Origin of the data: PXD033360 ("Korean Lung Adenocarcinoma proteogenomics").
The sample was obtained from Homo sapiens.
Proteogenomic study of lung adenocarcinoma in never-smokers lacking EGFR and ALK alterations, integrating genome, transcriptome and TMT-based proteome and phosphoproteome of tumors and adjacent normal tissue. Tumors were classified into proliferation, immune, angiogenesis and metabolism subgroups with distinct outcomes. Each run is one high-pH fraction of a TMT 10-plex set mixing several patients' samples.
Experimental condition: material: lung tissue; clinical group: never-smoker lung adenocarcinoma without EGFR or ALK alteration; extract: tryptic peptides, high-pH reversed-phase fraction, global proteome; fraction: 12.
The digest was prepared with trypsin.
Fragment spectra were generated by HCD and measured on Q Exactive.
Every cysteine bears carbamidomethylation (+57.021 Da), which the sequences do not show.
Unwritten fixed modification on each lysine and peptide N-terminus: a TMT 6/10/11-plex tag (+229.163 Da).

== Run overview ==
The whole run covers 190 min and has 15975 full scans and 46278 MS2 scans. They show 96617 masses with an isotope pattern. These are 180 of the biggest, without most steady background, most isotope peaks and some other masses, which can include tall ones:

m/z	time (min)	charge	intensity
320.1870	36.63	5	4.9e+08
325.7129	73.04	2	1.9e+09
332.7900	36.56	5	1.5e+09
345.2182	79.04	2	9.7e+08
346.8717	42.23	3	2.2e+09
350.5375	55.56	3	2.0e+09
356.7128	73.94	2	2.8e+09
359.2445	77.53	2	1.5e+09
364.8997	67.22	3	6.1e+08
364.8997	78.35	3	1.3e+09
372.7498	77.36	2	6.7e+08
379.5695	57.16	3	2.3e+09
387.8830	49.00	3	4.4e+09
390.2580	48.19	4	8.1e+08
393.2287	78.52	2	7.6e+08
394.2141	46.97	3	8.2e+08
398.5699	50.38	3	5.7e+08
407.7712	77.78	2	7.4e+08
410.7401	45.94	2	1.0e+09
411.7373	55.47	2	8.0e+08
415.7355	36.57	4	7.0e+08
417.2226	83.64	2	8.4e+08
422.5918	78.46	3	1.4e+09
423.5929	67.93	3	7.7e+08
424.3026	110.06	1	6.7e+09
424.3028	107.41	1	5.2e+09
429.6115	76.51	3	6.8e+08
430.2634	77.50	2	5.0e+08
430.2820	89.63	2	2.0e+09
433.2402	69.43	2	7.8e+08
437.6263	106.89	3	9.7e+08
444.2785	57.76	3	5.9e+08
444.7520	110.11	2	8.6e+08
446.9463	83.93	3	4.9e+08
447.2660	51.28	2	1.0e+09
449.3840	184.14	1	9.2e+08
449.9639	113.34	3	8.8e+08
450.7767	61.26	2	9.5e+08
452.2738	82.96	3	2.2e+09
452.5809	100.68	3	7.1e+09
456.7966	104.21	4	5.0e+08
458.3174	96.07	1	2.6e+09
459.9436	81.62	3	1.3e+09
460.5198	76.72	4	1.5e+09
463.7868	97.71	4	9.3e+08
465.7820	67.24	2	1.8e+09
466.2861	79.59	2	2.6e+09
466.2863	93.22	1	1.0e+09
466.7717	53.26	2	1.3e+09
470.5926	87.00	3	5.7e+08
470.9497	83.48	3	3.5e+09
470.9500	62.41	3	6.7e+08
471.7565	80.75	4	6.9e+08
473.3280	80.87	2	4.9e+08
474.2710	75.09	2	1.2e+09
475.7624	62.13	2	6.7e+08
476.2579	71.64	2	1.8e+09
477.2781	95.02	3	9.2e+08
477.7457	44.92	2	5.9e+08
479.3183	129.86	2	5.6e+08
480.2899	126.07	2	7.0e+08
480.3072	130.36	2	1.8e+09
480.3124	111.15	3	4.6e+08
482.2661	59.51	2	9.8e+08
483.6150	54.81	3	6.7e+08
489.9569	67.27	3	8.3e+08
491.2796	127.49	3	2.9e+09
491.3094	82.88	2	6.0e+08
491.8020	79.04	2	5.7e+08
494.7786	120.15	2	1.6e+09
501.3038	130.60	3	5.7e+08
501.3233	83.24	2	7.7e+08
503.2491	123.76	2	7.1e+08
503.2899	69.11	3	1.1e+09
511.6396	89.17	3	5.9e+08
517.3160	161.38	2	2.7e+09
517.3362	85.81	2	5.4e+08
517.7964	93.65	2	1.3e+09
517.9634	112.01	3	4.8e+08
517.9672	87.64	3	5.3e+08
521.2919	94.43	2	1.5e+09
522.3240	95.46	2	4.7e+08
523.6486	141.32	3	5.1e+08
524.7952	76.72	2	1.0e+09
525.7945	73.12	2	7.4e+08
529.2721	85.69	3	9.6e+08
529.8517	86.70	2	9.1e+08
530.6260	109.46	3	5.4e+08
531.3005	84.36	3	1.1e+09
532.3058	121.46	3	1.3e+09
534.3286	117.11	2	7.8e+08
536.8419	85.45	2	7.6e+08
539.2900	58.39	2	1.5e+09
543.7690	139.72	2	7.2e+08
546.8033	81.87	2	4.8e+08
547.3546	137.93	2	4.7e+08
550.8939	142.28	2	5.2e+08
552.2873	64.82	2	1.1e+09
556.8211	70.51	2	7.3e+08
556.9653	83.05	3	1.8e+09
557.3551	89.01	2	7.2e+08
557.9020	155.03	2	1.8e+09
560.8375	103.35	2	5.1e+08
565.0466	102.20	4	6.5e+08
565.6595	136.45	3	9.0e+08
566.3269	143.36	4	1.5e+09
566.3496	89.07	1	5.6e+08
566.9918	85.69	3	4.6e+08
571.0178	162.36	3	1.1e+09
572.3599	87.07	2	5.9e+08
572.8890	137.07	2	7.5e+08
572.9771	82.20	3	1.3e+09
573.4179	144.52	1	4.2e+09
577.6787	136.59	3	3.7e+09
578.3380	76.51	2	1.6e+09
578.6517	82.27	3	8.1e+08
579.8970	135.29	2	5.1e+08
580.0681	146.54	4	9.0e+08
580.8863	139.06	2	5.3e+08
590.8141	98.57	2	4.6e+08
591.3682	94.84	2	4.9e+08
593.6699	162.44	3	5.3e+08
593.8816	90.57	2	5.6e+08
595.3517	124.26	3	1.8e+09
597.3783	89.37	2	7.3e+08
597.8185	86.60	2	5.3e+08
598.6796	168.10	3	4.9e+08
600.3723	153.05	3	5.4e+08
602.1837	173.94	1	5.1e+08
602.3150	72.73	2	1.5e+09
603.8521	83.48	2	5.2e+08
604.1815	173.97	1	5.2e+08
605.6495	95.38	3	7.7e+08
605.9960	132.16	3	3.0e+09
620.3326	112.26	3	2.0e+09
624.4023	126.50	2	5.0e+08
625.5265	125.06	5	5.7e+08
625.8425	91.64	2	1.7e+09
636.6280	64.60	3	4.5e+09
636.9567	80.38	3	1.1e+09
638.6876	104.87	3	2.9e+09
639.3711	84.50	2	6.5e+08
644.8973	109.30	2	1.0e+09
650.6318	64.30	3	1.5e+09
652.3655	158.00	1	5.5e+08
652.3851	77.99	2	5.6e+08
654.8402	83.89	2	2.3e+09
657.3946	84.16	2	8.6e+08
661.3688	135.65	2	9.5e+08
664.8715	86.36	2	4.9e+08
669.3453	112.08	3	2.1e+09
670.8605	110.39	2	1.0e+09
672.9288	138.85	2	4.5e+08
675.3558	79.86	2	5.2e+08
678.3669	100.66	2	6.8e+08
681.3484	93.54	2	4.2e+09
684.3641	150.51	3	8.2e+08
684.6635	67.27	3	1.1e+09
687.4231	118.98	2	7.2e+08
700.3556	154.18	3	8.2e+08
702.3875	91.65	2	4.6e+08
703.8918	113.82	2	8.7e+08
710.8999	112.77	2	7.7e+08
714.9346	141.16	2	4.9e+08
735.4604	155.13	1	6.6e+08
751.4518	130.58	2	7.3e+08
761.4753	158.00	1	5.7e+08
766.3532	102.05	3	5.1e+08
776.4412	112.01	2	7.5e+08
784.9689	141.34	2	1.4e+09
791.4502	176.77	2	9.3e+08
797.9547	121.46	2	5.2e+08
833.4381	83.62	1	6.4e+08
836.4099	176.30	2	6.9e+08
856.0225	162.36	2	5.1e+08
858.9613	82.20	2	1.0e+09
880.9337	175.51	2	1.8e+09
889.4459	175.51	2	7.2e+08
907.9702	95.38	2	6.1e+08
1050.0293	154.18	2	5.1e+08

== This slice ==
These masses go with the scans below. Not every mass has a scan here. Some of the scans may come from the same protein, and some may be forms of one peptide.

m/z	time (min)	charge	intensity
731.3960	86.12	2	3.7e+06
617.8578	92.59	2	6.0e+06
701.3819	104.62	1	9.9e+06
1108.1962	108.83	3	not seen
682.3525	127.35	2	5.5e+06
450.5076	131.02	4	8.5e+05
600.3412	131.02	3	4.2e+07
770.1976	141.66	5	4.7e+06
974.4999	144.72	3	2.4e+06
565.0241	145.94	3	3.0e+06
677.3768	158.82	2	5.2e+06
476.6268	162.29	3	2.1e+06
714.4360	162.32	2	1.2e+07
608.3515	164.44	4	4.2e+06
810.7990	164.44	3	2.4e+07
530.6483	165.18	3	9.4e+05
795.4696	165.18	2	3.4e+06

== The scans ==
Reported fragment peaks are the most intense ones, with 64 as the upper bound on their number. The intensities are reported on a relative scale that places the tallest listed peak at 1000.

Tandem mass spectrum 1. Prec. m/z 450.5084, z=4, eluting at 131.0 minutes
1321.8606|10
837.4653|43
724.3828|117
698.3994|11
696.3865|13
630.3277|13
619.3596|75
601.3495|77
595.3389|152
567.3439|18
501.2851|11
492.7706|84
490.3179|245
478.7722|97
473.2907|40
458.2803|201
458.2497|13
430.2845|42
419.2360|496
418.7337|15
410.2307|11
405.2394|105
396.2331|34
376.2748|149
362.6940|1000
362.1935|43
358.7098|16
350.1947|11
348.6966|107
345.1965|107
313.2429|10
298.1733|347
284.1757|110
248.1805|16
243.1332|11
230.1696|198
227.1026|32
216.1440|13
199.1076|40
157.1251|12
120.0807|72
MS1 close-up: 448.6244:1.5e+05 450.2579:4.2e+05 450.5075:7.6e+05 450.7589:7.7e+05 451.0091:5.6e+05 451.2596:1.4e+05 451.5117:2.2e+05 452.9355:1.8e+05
Peak assignments: y(1) (376.27), y(2) (490.32), y(3) (619.36), y(4)²⁺ (358.71), b(1) (345.20), b(2) (458.28), b(3) (595.34), b(3)²⁺ (298.17), b(4) (724.38), b(4)²⁺ (362.69), b(5) (837.47), b(5)²⁺ (419.24), b(6)²⁺ (492.77), y(2)-NH3 (473.29), y(3)-H2O (601.35), y(4)-H2O (698.40), y(4)-NH3²⁺ (350.19), b(5)-H2O²⁺ (410.23), a(2) (430.28), a(3) (567.34), a(4) (696.39), internal PE-CO (199.11), internal PE (227.10), internal EL (243.13), F immonium (120.08), tag ion (230.17)
Best candidate: DIHELFVPENK
Match confidence: secure, 99%

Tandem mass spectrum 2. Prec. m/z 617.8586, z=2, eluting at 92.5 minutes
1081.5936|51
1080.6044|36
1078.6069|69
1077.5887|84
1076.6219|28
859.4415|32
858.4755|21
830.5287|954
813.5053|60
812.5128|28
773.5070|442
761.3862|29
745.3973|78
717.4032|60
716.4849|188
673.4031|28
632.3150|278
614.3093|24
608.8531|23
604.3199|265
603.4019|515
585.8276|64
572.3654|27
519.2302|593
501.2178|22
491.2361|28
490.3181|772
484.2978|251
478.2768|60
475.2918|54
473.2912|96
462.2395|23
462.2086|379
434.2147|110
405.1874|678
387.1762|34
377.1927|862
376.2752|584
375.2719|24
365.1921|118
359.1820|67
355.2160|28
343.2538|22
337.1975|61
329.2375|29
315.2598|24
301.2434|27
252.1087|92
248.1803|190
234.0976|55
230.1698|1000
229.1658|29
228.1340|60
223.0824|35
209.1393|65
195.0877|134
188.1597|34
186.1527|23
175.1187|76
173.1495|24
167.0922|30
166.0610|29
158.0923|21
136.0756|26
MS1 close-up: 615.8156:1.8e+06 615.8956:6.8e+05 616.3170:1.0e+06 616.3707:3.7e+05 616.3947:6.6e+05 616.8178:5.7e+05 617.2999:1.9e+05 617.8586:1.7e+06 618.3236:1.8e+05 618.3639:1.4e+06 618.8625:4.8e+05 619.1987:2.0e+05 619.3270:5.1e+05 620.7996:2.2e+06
Peak assignments: y(1) (175.12), y(4) (519.23), y(5) (632.32), y(6) (745.40), b(1) (343.25), b(2) (490.32), b(3) (603.40), b(4) (716.48), y(1)-NH3 (158.09), y(4)-H2O (501.22), y(5)-H2O (614.31), a(1) (315.26), precursor-H2O²⁺ (608.85), tag ion (230.17)
Best candidate: LFIIPCSR
Match confidence: probable, 90%

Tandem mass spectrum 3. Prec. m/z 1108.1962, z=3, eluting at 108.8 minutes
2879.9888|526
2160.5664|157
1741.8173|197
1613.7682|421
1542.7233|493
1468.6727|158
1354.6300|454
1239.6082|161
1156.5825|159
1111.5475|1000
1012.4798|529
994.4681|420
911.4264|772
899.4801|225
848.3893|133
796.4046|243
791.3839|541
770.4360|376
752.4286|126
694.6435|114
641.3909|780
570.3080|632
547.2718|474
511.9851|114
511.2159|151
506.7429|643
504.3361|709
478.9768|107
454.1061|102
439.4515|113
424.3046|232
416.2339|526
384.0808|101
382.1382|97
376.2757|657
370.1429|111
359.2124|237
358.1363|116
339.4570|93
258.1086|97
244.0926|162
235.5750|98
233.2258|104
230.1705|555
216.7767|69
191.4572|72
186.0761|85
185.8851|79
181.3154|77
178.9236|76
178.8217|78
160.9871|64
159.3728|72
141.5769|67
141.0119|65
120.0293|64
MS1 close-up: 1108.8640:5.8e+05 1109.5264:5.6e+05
Peak assignments: y(1) (376.28), y(2) (504.34), y(3) (641.39), y(4) (770.44), y(5) (899.48), y(7) (1156.58), y(11) (1542.72), y(12) (1613.77), y(14) (1741.82), b(1) (359.21), b(2) (416.23), b(4) (570.31), b(6) (796.40), b(7) (911.43), b(8) (1012.48), b(9) (1111.55), b(10) (1239.61), b(11) (1354.63), b(12) (1468.67), y(4)-H2O (752.43), b(8)-H2O (994.47), internal QD (244.09), internal EQ (258.11), internal QDN (358.14), tag ion (230.17)
Best candidate: EGPGPEDTVQDNLGAAGAEEEQEEHQK
Match confidence: secure, 99%

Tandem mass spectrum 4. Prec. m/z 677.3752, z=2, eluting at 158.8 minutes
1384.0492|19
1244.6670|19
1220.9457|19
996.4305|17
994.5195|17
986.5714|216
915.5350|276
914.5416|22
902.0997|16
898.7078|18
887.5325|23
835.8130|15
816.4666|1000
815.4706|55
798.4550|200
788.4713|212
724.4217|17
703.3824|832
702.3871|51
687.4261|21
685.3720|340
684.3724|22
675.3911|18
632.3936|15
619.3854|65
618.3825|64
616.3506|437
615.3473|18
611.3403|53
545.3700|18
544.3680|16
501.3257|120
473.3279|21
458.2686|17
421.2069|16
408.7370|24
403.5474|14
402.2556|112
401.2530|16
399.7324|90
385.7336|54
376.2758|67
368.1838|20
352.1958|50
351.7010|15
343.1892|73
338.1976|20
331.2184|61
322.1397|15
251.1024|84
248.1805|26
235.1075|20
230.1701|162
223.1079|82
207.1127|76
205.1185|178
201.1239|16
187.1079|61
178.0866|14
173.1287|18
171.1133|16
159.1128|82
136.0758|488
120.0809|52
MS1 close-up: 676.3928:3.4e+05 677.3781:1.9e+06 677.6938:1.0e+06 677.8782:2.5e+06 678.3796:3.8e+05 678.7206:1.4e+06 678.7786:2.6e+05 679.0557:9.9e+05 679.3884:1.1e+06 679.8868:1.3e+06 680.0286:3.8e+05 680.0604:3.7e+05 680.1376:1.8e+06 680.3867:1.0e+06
Peak assignments: y(2) (205.12), y(3) (368.18), b(1) (331.22), b(2) (402.26), b(3) (501.33), b(4) (616.35), b(5) (703.38), b(6) (816.47), b(7) (915.54), b(8) (986.57), y(2)-H2O (187.11), y(4)-H2O (421.21), b(5)-H2O (685.37), b(6)-H2O (798.46), a(3) (473.33), a(5) (675.39), a(6) (788.47), internal AV (171.11), internal SL-CO (173.13), internal SL (201.12), internal AY-CO (207.11), internal YS-CO (223.11), internal AY (235.11), internal YS (251.10), internal AYS (322.14), Y immonium (136.08), tag ion (230.17)
Best candidate: TAVDSLVAYSV
Match confidence: secure, 99%

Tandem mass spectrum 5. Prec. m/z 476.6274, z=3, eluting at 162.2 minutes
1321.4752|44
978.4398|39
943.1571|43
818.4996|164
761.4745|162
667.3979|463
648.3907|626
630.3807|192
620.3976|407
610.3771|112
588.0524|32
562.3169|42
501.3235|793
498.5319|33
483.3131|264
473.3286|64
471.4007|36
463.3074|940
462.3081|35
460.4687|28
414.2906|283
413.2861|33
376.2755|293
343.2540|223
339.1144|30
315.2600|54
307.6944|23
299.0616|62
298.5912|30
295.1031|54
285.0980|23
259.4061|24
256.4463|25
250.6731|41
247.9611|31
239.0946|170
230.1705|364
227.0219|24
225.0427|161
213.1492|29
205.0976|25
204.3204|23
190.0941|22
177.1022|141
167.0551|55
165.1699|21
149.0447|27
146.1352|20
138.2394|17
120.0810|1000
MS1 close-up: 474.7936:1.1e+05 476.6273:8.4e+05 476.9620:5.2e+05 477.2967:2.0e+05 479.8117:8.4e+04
Peak assignments: y(1) (376.28), y(2) (463.31), y(3) (610.38), y(4) (667.40), b(1) (343.25), b(2) (414.29), b(3) (501.32), b(4) (648.39), b(5) (761.47), b(6) (818.50), b(3)-H2O (483.31), b(4)-H2O (630.38), a(1) (315.26), a(3) (473.33), a(4) (620.40), internal GF-CO (177.10), internal GF (205.10), F immonium (120.08), tag ion (230.17)
Best candidate: LASFLGFSK
Match confidence: secure, 99%

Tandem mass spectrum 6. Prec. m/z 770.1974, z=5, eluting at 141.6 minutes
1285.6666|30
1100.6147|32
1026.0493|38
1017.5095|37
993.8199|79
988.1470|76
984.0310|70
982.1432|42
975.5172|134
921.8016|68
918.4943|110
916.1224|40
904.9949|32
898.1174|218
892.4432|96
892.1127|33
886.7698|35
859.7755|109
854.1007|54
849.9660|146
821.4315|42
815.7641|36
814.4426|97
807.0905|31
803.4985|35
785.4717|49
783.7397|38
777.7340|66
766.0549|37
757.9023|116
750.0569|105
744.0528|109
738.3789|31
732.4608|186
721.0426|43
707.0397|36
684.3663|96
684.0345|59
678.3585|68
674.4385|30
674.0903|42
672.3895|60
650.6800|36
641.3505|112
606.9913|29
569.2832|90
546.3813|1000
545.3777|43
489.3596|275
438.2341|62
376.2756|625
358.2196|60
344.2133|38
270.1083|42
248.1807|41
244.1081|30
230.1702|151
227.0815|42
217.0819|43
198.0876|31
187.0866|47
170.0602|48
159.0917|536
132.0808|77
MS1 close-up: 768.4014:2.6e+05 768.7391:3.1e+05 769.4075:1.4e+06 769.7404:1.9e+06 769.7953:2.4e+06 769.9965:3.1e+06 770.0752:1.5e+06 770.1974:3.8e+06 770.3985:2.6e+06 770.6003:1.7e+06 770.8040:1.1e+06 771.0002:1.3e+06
Peak assignments: y(1) (376.28), y(2) (489.36), y(3) (546.38), y(4) (732.46), y(5) (803.50), y(22)³⁺ (916.12), b(1) (344.21), b(4) (672.39), b(5) (785.47), b(8) (1100.61), b(11)²⁺ (757.90), b(12)²⁺ (814.44), b(13)²⁺ (849.97), b(14)²⁺ (918.49), b(15)²⁺ (975.52), b(15)³⁺ (650.68), y(4)-NH3²⁺ (358.22), internal TD (217.08), internal WG (244.11), W immonium (159.09), tag ion (230.17)
Best candidate: NLSQILSDREEIAHNM[+15.9949]QSTLDDATDAWGIK with an M+1 precursor
Match confidence: probable, 90%

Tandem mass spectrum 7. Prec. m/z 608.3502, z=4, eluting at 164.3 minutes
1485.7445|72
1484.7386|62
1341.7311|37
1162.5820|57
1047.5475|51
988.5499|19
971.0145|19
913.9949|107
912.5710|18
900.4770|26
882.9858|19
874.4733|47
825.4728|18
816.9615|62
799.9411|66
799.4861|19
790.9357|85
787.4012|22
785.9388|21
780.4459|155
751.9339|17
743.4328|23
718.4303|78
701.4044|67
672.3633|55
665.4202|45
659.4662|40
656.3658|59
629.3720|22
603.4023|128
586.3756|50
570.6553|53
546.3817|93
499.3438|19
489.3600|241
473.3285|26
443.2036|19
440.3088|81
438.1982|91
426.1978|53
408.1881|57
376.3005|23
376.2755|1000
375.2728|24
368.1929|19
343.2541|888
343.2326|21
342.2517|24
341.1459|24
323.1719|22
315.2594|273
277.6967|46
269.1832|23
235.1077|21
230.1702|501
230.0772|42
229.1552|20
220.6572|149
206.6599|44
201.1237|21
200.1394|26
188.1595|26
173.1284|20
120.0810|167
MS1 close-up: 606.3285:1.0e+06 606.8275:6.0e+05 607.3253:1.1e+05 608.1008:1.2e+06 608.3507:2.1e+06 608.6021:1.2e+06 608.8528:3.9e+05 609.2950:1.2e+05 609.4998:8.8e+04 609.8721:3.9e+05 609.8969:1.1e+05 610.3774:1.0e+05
Peak assignments: y(1) (376.28), y(2) (489.36), y(3) (603.40), y(4) (718.43), y(11)²⁺ (751.93), y(12)²⁺ (825.47), y(13)²⁺ (882.99), b(1) (343.25), b(2) (440.31), b(4) (665.42), b(5) (780.45), b(9)²⁺ (656.37), b(12)²⁺ (799.94), b(14)²⁺ (913.99), b(15)²⁺ (971.01), y(3)-NH3 (586.38), y(4)-NH3 (701.40), y(7)-NH3 (988.55), y(9)-NH3²⁺ (629.37), y(11)-NH3²⁺ (743.43), y(12)-NH3²⁺ (816.96), y(13)-NH3²⁺ (874.47), b(12)-H2O²⁺ (790.94), a(1) (315.26), internal LS-CO (173.13), internal LS (201.12), internal DN (230.08), internal PPQ (323.17), internal PQD (341.15), internal PPQD (438.20), F immonium (120.08), tag ion (230.17)
Best candidate: LPPQDFLDRLSSLDNLK with an M+1 precursor
Match confidence: secure, 99%

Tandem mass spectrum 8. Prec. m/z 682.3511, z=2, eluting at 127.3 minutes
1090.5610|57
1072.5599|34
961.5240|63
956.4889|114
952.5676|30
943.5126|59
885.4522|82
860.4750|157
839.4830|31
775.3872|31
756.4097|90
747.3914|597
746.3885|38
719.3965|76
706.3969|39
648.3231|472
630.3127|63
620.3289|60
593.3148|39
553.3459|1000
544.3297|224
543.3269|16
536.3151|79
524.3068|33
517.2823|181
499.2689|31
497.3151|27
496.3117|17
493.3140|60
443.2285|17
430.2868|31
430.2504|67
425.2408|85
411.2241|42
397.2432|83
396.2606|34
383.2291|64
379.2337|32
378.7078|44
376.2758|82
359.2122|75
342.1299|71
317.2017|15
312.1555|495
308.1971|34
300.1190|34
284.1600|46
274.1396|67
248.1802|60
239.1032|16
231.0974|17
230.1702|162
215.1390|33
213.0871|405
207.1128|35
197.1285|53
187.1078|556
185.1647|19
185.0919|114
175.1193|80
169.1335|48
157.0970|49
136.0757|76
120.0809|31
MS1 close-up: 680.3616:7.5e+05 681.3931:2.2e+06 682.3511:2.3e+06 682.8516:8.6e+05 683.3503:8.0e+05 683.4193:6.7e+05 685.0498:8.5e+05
Peak assignments: y(2) (187.11), y(3) (274.14), b(1) (359.21), b(2) (430.25), b(3) (517.28), b(4) (648.32), b(5) (747.39), b(6) (860.48), b(7) (961.52), b(8) (1090.56), b(3)-H2O (499.27), b(4)-H2O (630.31), b(7)-H2O (943.51), b(8)-H2O (1072.56), a(4) (620.33), a(5) (719.40), tag ion (230.17)
Best candidate: EASMVITESPA
Match confidence: secure, 99%

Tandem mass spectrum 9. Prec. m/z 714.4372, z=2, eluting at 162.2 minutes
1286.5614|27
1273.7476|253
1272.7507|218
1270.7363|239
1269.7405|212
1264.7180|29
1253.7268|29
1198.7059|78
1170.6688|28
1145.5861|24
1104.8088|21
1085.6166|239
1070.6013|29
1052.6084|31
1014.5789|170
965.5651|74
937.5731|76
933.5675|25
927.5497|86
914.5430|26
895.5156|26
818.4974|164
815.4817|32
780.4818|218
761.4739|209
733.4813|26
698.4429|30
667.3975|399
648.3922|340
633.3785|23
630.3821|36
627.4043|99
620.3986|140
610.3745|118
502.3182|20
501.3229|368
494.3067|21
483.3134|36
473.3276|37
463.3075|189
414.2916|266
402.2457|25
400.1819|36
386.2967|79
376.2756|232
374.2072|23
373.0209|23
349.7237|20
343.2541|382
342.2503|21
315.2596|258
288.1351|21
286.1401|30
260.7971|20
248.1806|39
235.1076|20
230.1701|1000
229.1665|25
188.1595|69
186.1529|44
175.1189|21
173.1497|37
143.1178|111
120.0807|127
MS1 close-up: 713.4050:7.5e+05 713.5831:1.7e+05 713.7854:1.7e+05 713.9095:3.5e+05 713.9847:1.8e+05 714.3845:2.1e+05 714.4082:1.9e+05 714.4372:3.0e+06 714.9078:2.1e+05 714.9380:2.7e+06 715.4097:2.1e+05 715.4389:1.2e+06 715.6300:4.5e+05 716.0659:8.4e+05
Same neutral mass as scan 5, at another charge and at about the same time. Recurring here: scan 5's b(3), b(4), b(5), b(6), y(1), y(2), y(3) and y(4).
Peak assignments: y(1) (376.28), y(2) (463.31), y(3) (610.37), y(4) (667.40), y(5) (780.48), y(6) (927.55), y(7) (1014.58), y(8) (1085.62), b(1) (343.25), b(2) (414.29), b(3) (501.32), b(4) (648.39), b(5) (761.47), b(6) (818.50), b(7) (965.57), b(3)-H2O (483.31), b(4)-H2O (630.38), a(1) (315.26), a(2) (386.30), a(3) (473.33), a(4) (620.40), a(5) (733.48), a(7) (937.57), internal SF (235.11), F immonium (120.08), tag ion (230.17)
Best candidate: LASFLGFSK
Match confidence: secure, 99%

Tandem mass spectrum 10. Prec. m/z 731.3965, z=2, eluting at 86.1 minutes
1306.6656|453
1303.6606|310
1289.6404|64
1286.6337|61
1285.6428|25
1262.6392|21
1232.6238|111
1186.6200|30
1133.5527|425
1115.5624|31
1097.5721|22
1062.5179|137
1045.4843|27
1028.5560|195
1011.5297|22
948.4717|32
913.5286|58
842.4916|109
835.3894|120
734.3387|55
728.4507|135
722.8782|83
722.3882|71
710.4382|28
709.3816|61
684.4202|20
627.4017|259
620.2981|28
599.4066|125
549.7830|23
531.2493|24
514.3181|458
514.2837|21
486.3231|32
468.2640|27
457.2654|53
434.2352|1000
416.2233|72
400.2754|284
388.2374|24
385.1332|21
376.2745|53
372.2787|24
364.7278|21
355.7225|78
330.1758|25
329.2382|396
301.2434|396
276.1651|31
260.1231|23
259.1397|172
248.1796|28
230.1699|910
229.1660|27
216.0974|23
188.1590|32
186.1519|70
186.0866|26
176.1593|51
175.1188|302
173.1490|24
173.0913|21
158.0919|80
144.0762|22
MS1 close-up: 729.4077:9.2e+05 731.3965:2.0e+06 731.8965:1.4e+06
Peak assignments: y(1) (175.12), y(2) (276.17), y(4) (434.24), y(6) (620.30), y(7) (734.34), y(8) (835.39), y(9) (948.47), y(10) (1062.52), y(11) (1133.55), b(1) (329.24), b(2) (400.28), b(3) (514.32), b(4) (627.40), b(5) (728.45), b(6) (842.49), b(7) (913.53), b(8) (1028.56), b(10) (1186.62), y(1)-NH3 (158.09), y(2)-NH3 (259.14), y(3)-NH3 (330.18), y(4)-H2O (416.22), y(5)-H2O (531.25), y(10)-NH3 (1045.48), b(5)-H2O (710.44), b(8)-NH3 (1011.53), b(9)-H2O (1097.57), a(1) (301.24), a(2) (372.28), a(3) (486.32), a(4) (599.41), precursor-H2O²⁺ (722.39), precursor-NH3²⁺ (722.88), internal AT (173.09), internal AN (186.09), internal TN (216.10), internal SAT (260.12), tag ion (230.17)
Best candidate: VANITNADSATR
Match confidence: secure, 99%

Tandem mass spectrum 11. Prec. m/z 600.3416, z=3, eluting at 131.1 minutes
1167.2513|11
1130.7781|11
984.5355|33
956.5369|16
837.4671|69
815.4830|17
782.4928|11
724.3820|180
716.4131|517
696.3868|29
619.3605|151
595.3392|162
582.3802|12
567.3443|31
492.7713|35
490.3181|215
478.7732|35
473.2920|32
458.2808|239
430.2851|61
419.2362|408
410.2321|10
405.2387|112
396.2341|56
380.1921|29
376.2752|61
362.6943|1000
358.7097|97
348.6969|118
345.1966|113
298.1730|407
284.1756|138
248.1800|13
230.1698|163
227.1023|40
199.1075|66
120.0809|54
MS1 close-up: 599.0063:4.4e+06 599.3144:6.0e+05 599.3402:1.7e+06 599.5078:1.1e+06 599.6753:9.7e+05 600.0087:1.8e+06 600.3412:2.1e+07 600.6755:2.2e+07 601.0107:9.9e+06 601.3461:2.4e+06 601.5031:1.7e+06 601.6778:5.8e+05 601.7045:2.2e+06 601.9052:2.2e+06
Same neutral mass as scan 1, at another charge and at about the same time. The peaks in common include scan 1's b(4)²⁺, b(5), b(5)²⁺, b(6)²⁺, y(1), y(2), y(3) and y(4)²⁺.
Peak assignments: y(1) (376.28), y(2) (490.32), y(3) (619.36), y(4) (716.41), y(4)²⁺ (358.71), y(5) (815.48), b(1) (345.20), b(2) (458.28), b(3) (595.34), b(3)²⁺ (298.17), b(4) (724.38), b(4)²⁺ (362.69), b(5) (837.47), b(5)²⁺ (419.24), b(6) (984.54), b(6)²⁺ (492.77), y(2)-NH3 (473.29), b(5)-H2O²⁺ (410.23), a(2) (430.29), a(3) (567.34), a(4) (696.39), a(6) (956.54), internal PE-CO (199.11), internal PE (227.10), internal IHE (380.19), F immonium (120.08), tag ion (230.17)
Best candidate: DIHELFVPENK
Match confidence: secure, 99%

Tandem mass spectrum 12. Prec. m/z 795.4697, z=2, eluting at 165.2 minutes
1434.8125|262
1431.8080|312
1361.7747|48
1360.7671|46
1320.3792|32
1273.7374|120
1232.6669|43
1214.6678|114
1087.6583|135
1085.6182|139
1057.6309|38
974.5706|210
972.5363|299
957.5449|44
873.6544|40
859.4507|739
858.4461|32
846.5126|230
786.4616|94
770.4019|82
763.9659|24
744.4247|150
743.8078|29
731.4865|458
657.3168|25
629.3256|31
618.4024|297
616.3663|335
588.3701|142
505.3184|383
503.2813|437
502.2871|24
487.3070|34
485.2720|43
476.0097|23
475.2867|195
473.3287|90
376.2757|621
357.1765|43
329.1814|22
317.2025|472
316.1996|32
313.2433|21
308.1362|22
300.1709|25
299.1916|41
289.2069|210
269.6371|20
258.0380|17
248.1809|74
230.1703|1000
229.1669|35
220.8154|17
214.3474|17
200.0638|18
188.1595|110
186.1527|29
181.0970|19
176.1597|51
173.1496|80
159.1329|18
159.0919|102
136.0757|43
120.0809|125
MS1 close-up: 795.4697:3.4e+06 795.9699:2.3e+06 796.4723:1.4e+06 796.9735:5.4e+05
Peak assignments: y(1) (376.28), y(2) (505.32), y(3) (618.40), y(4) (731.49), y(5) (846.51), y(6) (974.57), y(7) (1087.66), y(8) (1273.74), b(1) (317.20), b(2) (503.28), b(3) (616.37), b(4) (744.42), b(5) (859.45), b(6) (972.54), b(7) (1085.62), b(8) (1214.67), y(2)-H2O (487.31), y(6)-NH3 (957.54), b(2)-H2O (485.27), a(1) (289.21), a(2) (475.29), a(3) (588.37), a(7) (1057.63), precursor-H2O²⁺ (786.46), internal WL (300.17), internal LQD (357.18), W immonium (159.09), tag ion (230.17)
Best candidate: SWLQDLIEK
Match confidence: secure, 99%

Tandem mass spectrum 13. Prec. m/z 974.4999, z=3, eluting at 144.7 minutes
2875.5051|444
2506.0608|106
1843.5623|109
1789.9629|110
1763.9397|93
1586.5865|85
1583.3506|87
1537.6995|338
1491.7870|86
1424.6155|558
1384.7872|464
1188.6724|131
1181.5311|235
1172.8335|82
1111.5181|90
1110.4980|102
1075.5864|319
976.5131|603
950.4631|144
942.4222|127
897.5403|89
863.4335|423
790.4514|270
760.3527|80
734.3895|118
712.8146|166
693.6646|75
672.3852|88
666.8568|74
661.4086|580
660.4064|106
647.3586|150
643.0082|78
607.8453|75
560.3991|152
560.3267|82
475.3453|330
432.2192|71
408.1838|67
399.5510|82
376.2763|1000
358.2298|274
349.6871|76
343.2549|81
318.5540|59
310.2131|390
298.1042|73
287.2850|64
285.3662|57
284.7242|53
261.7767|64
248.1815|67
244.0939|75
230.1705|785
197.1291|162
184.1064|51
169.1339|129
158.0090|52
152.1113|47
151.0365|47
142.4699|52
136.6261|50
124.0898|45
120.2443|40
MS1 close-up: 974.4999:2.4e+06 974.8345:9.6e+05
Peak assignments: y(1) (376.28), y(2) (475.35), y(4) (661.41), y(5) (790.45), y(7) (976.51), y(8) (1075.59), y(9) (1188.67), y(11) (1384.79), b(4) (560.33), b(5) (647.36), b(6) (734.39), b(7) (863.43), b(8) (950.46), b(9) (1110.50), b(10) (1181.53), b(12) (1424.62), b(13) (1537.70), internal PV-CO (169.13), internal PV (197.13), internal QD (244.09), internal LPV (310.21), tag ion (230.17)
Best candidate: VGSSSSESCAQDLPVLVGEEGEVK
Match confidence: secure, 99%

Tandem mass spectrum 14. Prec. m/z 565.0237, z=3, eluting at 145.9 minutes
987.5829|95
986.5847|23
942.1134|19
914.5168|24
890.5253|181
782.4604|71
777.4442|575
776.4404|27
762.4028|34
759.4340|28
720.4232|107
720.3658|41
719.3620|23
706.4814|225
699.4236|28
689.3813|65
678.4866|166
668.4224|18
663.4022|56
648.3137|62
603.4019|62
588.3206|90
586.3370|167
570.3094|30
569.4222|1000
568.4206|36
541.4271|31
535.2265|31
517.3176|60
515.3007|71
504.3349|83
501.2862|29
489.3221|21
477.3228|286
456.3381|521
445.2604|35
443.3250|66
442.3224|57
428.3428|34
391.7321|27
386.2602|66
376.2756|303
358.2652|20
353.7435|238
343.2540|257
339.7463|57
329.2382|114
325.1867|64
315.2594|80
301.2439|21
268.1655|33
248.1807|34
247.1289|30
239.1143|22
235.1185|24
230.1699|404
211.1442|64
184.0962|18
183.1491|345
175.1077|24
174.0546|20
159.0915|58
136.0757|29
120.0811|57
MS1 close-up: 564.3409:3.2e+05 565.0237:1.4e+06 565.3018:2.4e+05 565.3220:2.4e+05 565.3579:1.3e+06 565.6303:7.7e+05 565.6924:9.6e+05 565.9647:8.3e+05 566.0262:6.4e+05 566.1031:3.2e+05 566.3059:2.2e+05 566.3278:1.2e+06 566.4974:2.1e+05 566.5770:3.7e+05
Peak assignments: y(1) (376.28), y(2) (477.32), y(3) (663.40), y(4) (720.42), y(5) (777.44), y(6) (890.53), y(7) (987.58), b(1) (343.25), b(2) (456.34), b(3) (569.42), b(4) (706.48), b(4)²⁺ (353.74), y(1)-H2O (358.27), y(5)-H2O (759.43), a(1) (315.26), a(2) (428.34), a(3) (541.43), a(4) (678.49), internal PL-CO (183.15), internal PL (211.14), internal HP (235.12), internal PLG (268.17), internal PLGG (325.19), W immonium (159.09), tag ion (230.17)
Best candidate: LLLHPLGGWTK
Match confidence: secure, 99%

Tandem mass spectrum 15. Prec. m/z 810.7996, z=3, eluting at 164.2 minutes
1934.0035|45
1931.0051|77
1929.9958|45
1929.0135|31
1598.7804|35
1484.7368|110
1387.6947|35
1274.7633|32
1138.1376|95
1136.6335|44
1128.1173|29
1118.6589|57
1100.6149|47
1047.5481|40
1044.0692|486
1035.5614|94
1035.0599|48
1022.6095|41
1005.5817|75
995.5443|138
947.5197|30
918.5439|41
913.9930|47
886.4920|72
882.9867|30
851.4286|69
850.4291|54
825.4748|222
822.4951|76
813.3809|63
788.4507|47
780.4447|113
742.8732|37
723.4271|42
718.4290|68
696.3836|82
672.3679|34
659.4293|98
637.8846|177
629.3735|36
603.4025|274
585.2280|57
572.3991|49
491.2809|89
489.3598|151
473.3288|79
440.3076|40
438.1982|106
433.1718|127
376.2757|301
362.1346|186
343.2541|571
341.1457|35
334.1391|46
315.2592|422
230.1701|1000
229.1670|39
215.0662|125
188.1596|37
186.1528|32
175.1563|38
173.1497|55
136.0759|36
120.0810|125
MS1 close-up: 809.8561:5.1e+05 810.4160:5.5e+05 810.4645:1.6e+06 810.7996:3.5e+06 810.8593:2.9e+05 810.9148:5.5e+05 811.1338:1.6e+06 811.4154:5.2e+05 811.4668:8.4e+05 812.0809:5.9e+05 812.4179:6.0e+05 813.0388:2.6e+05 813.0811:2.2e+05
Peak assignments: y(1) (376.28), y(2) (489.36), y(3) (603.40), y(4) (718.43), y(6) (918.54), y(7) (1005.58), y(8) (1118.66), y(9) (1274.76), y(9)²⁺ (637.88), y(12)²⁺ (825.47), y(13)²⁺ (882.99), y(15)²⁺ (995.54), y(16)²⁺ (1044.07), y(16)³⁺ (696.38), b(1) (343.25), b(2) (440.31), b(5) (780.44), b(14)²⁺ (913.99), y(9)-NH3²⁺ (629.37), y(16)-H2O²⁺ (1035.06), y(16)-NH3²⁺ (1035.56), a(1) (315.26), internal PQD (341.15), internal PPQD (438.20), F immonium (120.08), tag ion (230.17)
Best candidate: LPPQDFLDRLSSLDNLK with an M+1 precursor
Match confidence: secure, 99%

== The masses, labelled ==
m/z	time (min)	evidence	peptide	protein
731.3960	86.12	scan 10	VANITNADSATR	STOM
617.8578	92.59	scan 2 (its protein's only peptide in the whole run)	LFIIPCSR	GALNTL5 (or a close relative) (rests on one peptide)
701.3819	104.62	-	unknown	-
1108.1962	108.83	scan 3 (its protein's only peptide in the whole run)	EGPGPEDTVQDNLGAAGAEEEQEEHQK	LSP1 (rests on one peptide)
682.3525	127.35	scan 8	EASMVITESPA	STOM
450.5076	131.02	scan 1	DIHELFVPENK	PAPSS2
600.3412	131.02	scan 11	DIHELFVPENK	PAPSS2
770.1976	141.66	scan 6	NLSQILSDREEIAHNM[+15.9949]QSTLDDATDAWGIK with an M+1 precursor	STOM
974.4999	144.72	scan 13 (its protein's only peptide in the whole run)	VGSSSSESCAQDLPVLVGEEGEVK	SCAF11 (rests on one peptide)
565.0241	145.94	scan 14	LLLHPLGGWTK	PAPSS2 (or a close relative)
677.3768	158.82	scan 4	TAVDSLVAYSV	CKAP4
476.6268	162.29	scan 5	LASFLGFSK	PARP14
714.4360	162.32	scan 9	LASFLGFSK	PARP14
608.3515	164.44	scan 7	LPPQDFLDRLSSLDNLK with an M+1 precursor	CKAP4
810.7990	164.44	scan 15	LPPQDFLDRLSSLDNLK with an M+1 precursor	CKAP4
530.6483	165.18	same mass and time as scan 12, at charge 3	SWLQDLIEK	PARP14
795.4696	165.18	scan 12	SWLQDLIEK	PARP14

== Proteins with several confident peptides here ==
- Scans 1, 11 and 14: 2 peptides of Bifunctional 3'-phosphoadenosine 5'-phosphosulfate synthase 2 (PAPSS2, O95340). These scans cover residues 223-233 and 439-449 of its 614 residues. 1 of the peptides could also come from a close relative.
- Scans 4, 7 and 15: 2 peptides of Cytoskeleton-associated protein 4 (CKAP4, Q07065). These scans cover residues 524-540 and 555-565 of its 602 residues.
- Scans 5, 9 and 12: 2 peptides of Protein mono-ADP-ribosyltransferase PARP14 (PARP14, Q460N5). These scans cover residues 1401-1409 and 1444-1452 of its 1801 residues.
- Scans 6, 8 and 10: 3 peptides of Stomatin (STOM, P27105). These scans cover residues 133-144, 159-188 and 236-246 of its 288 residues.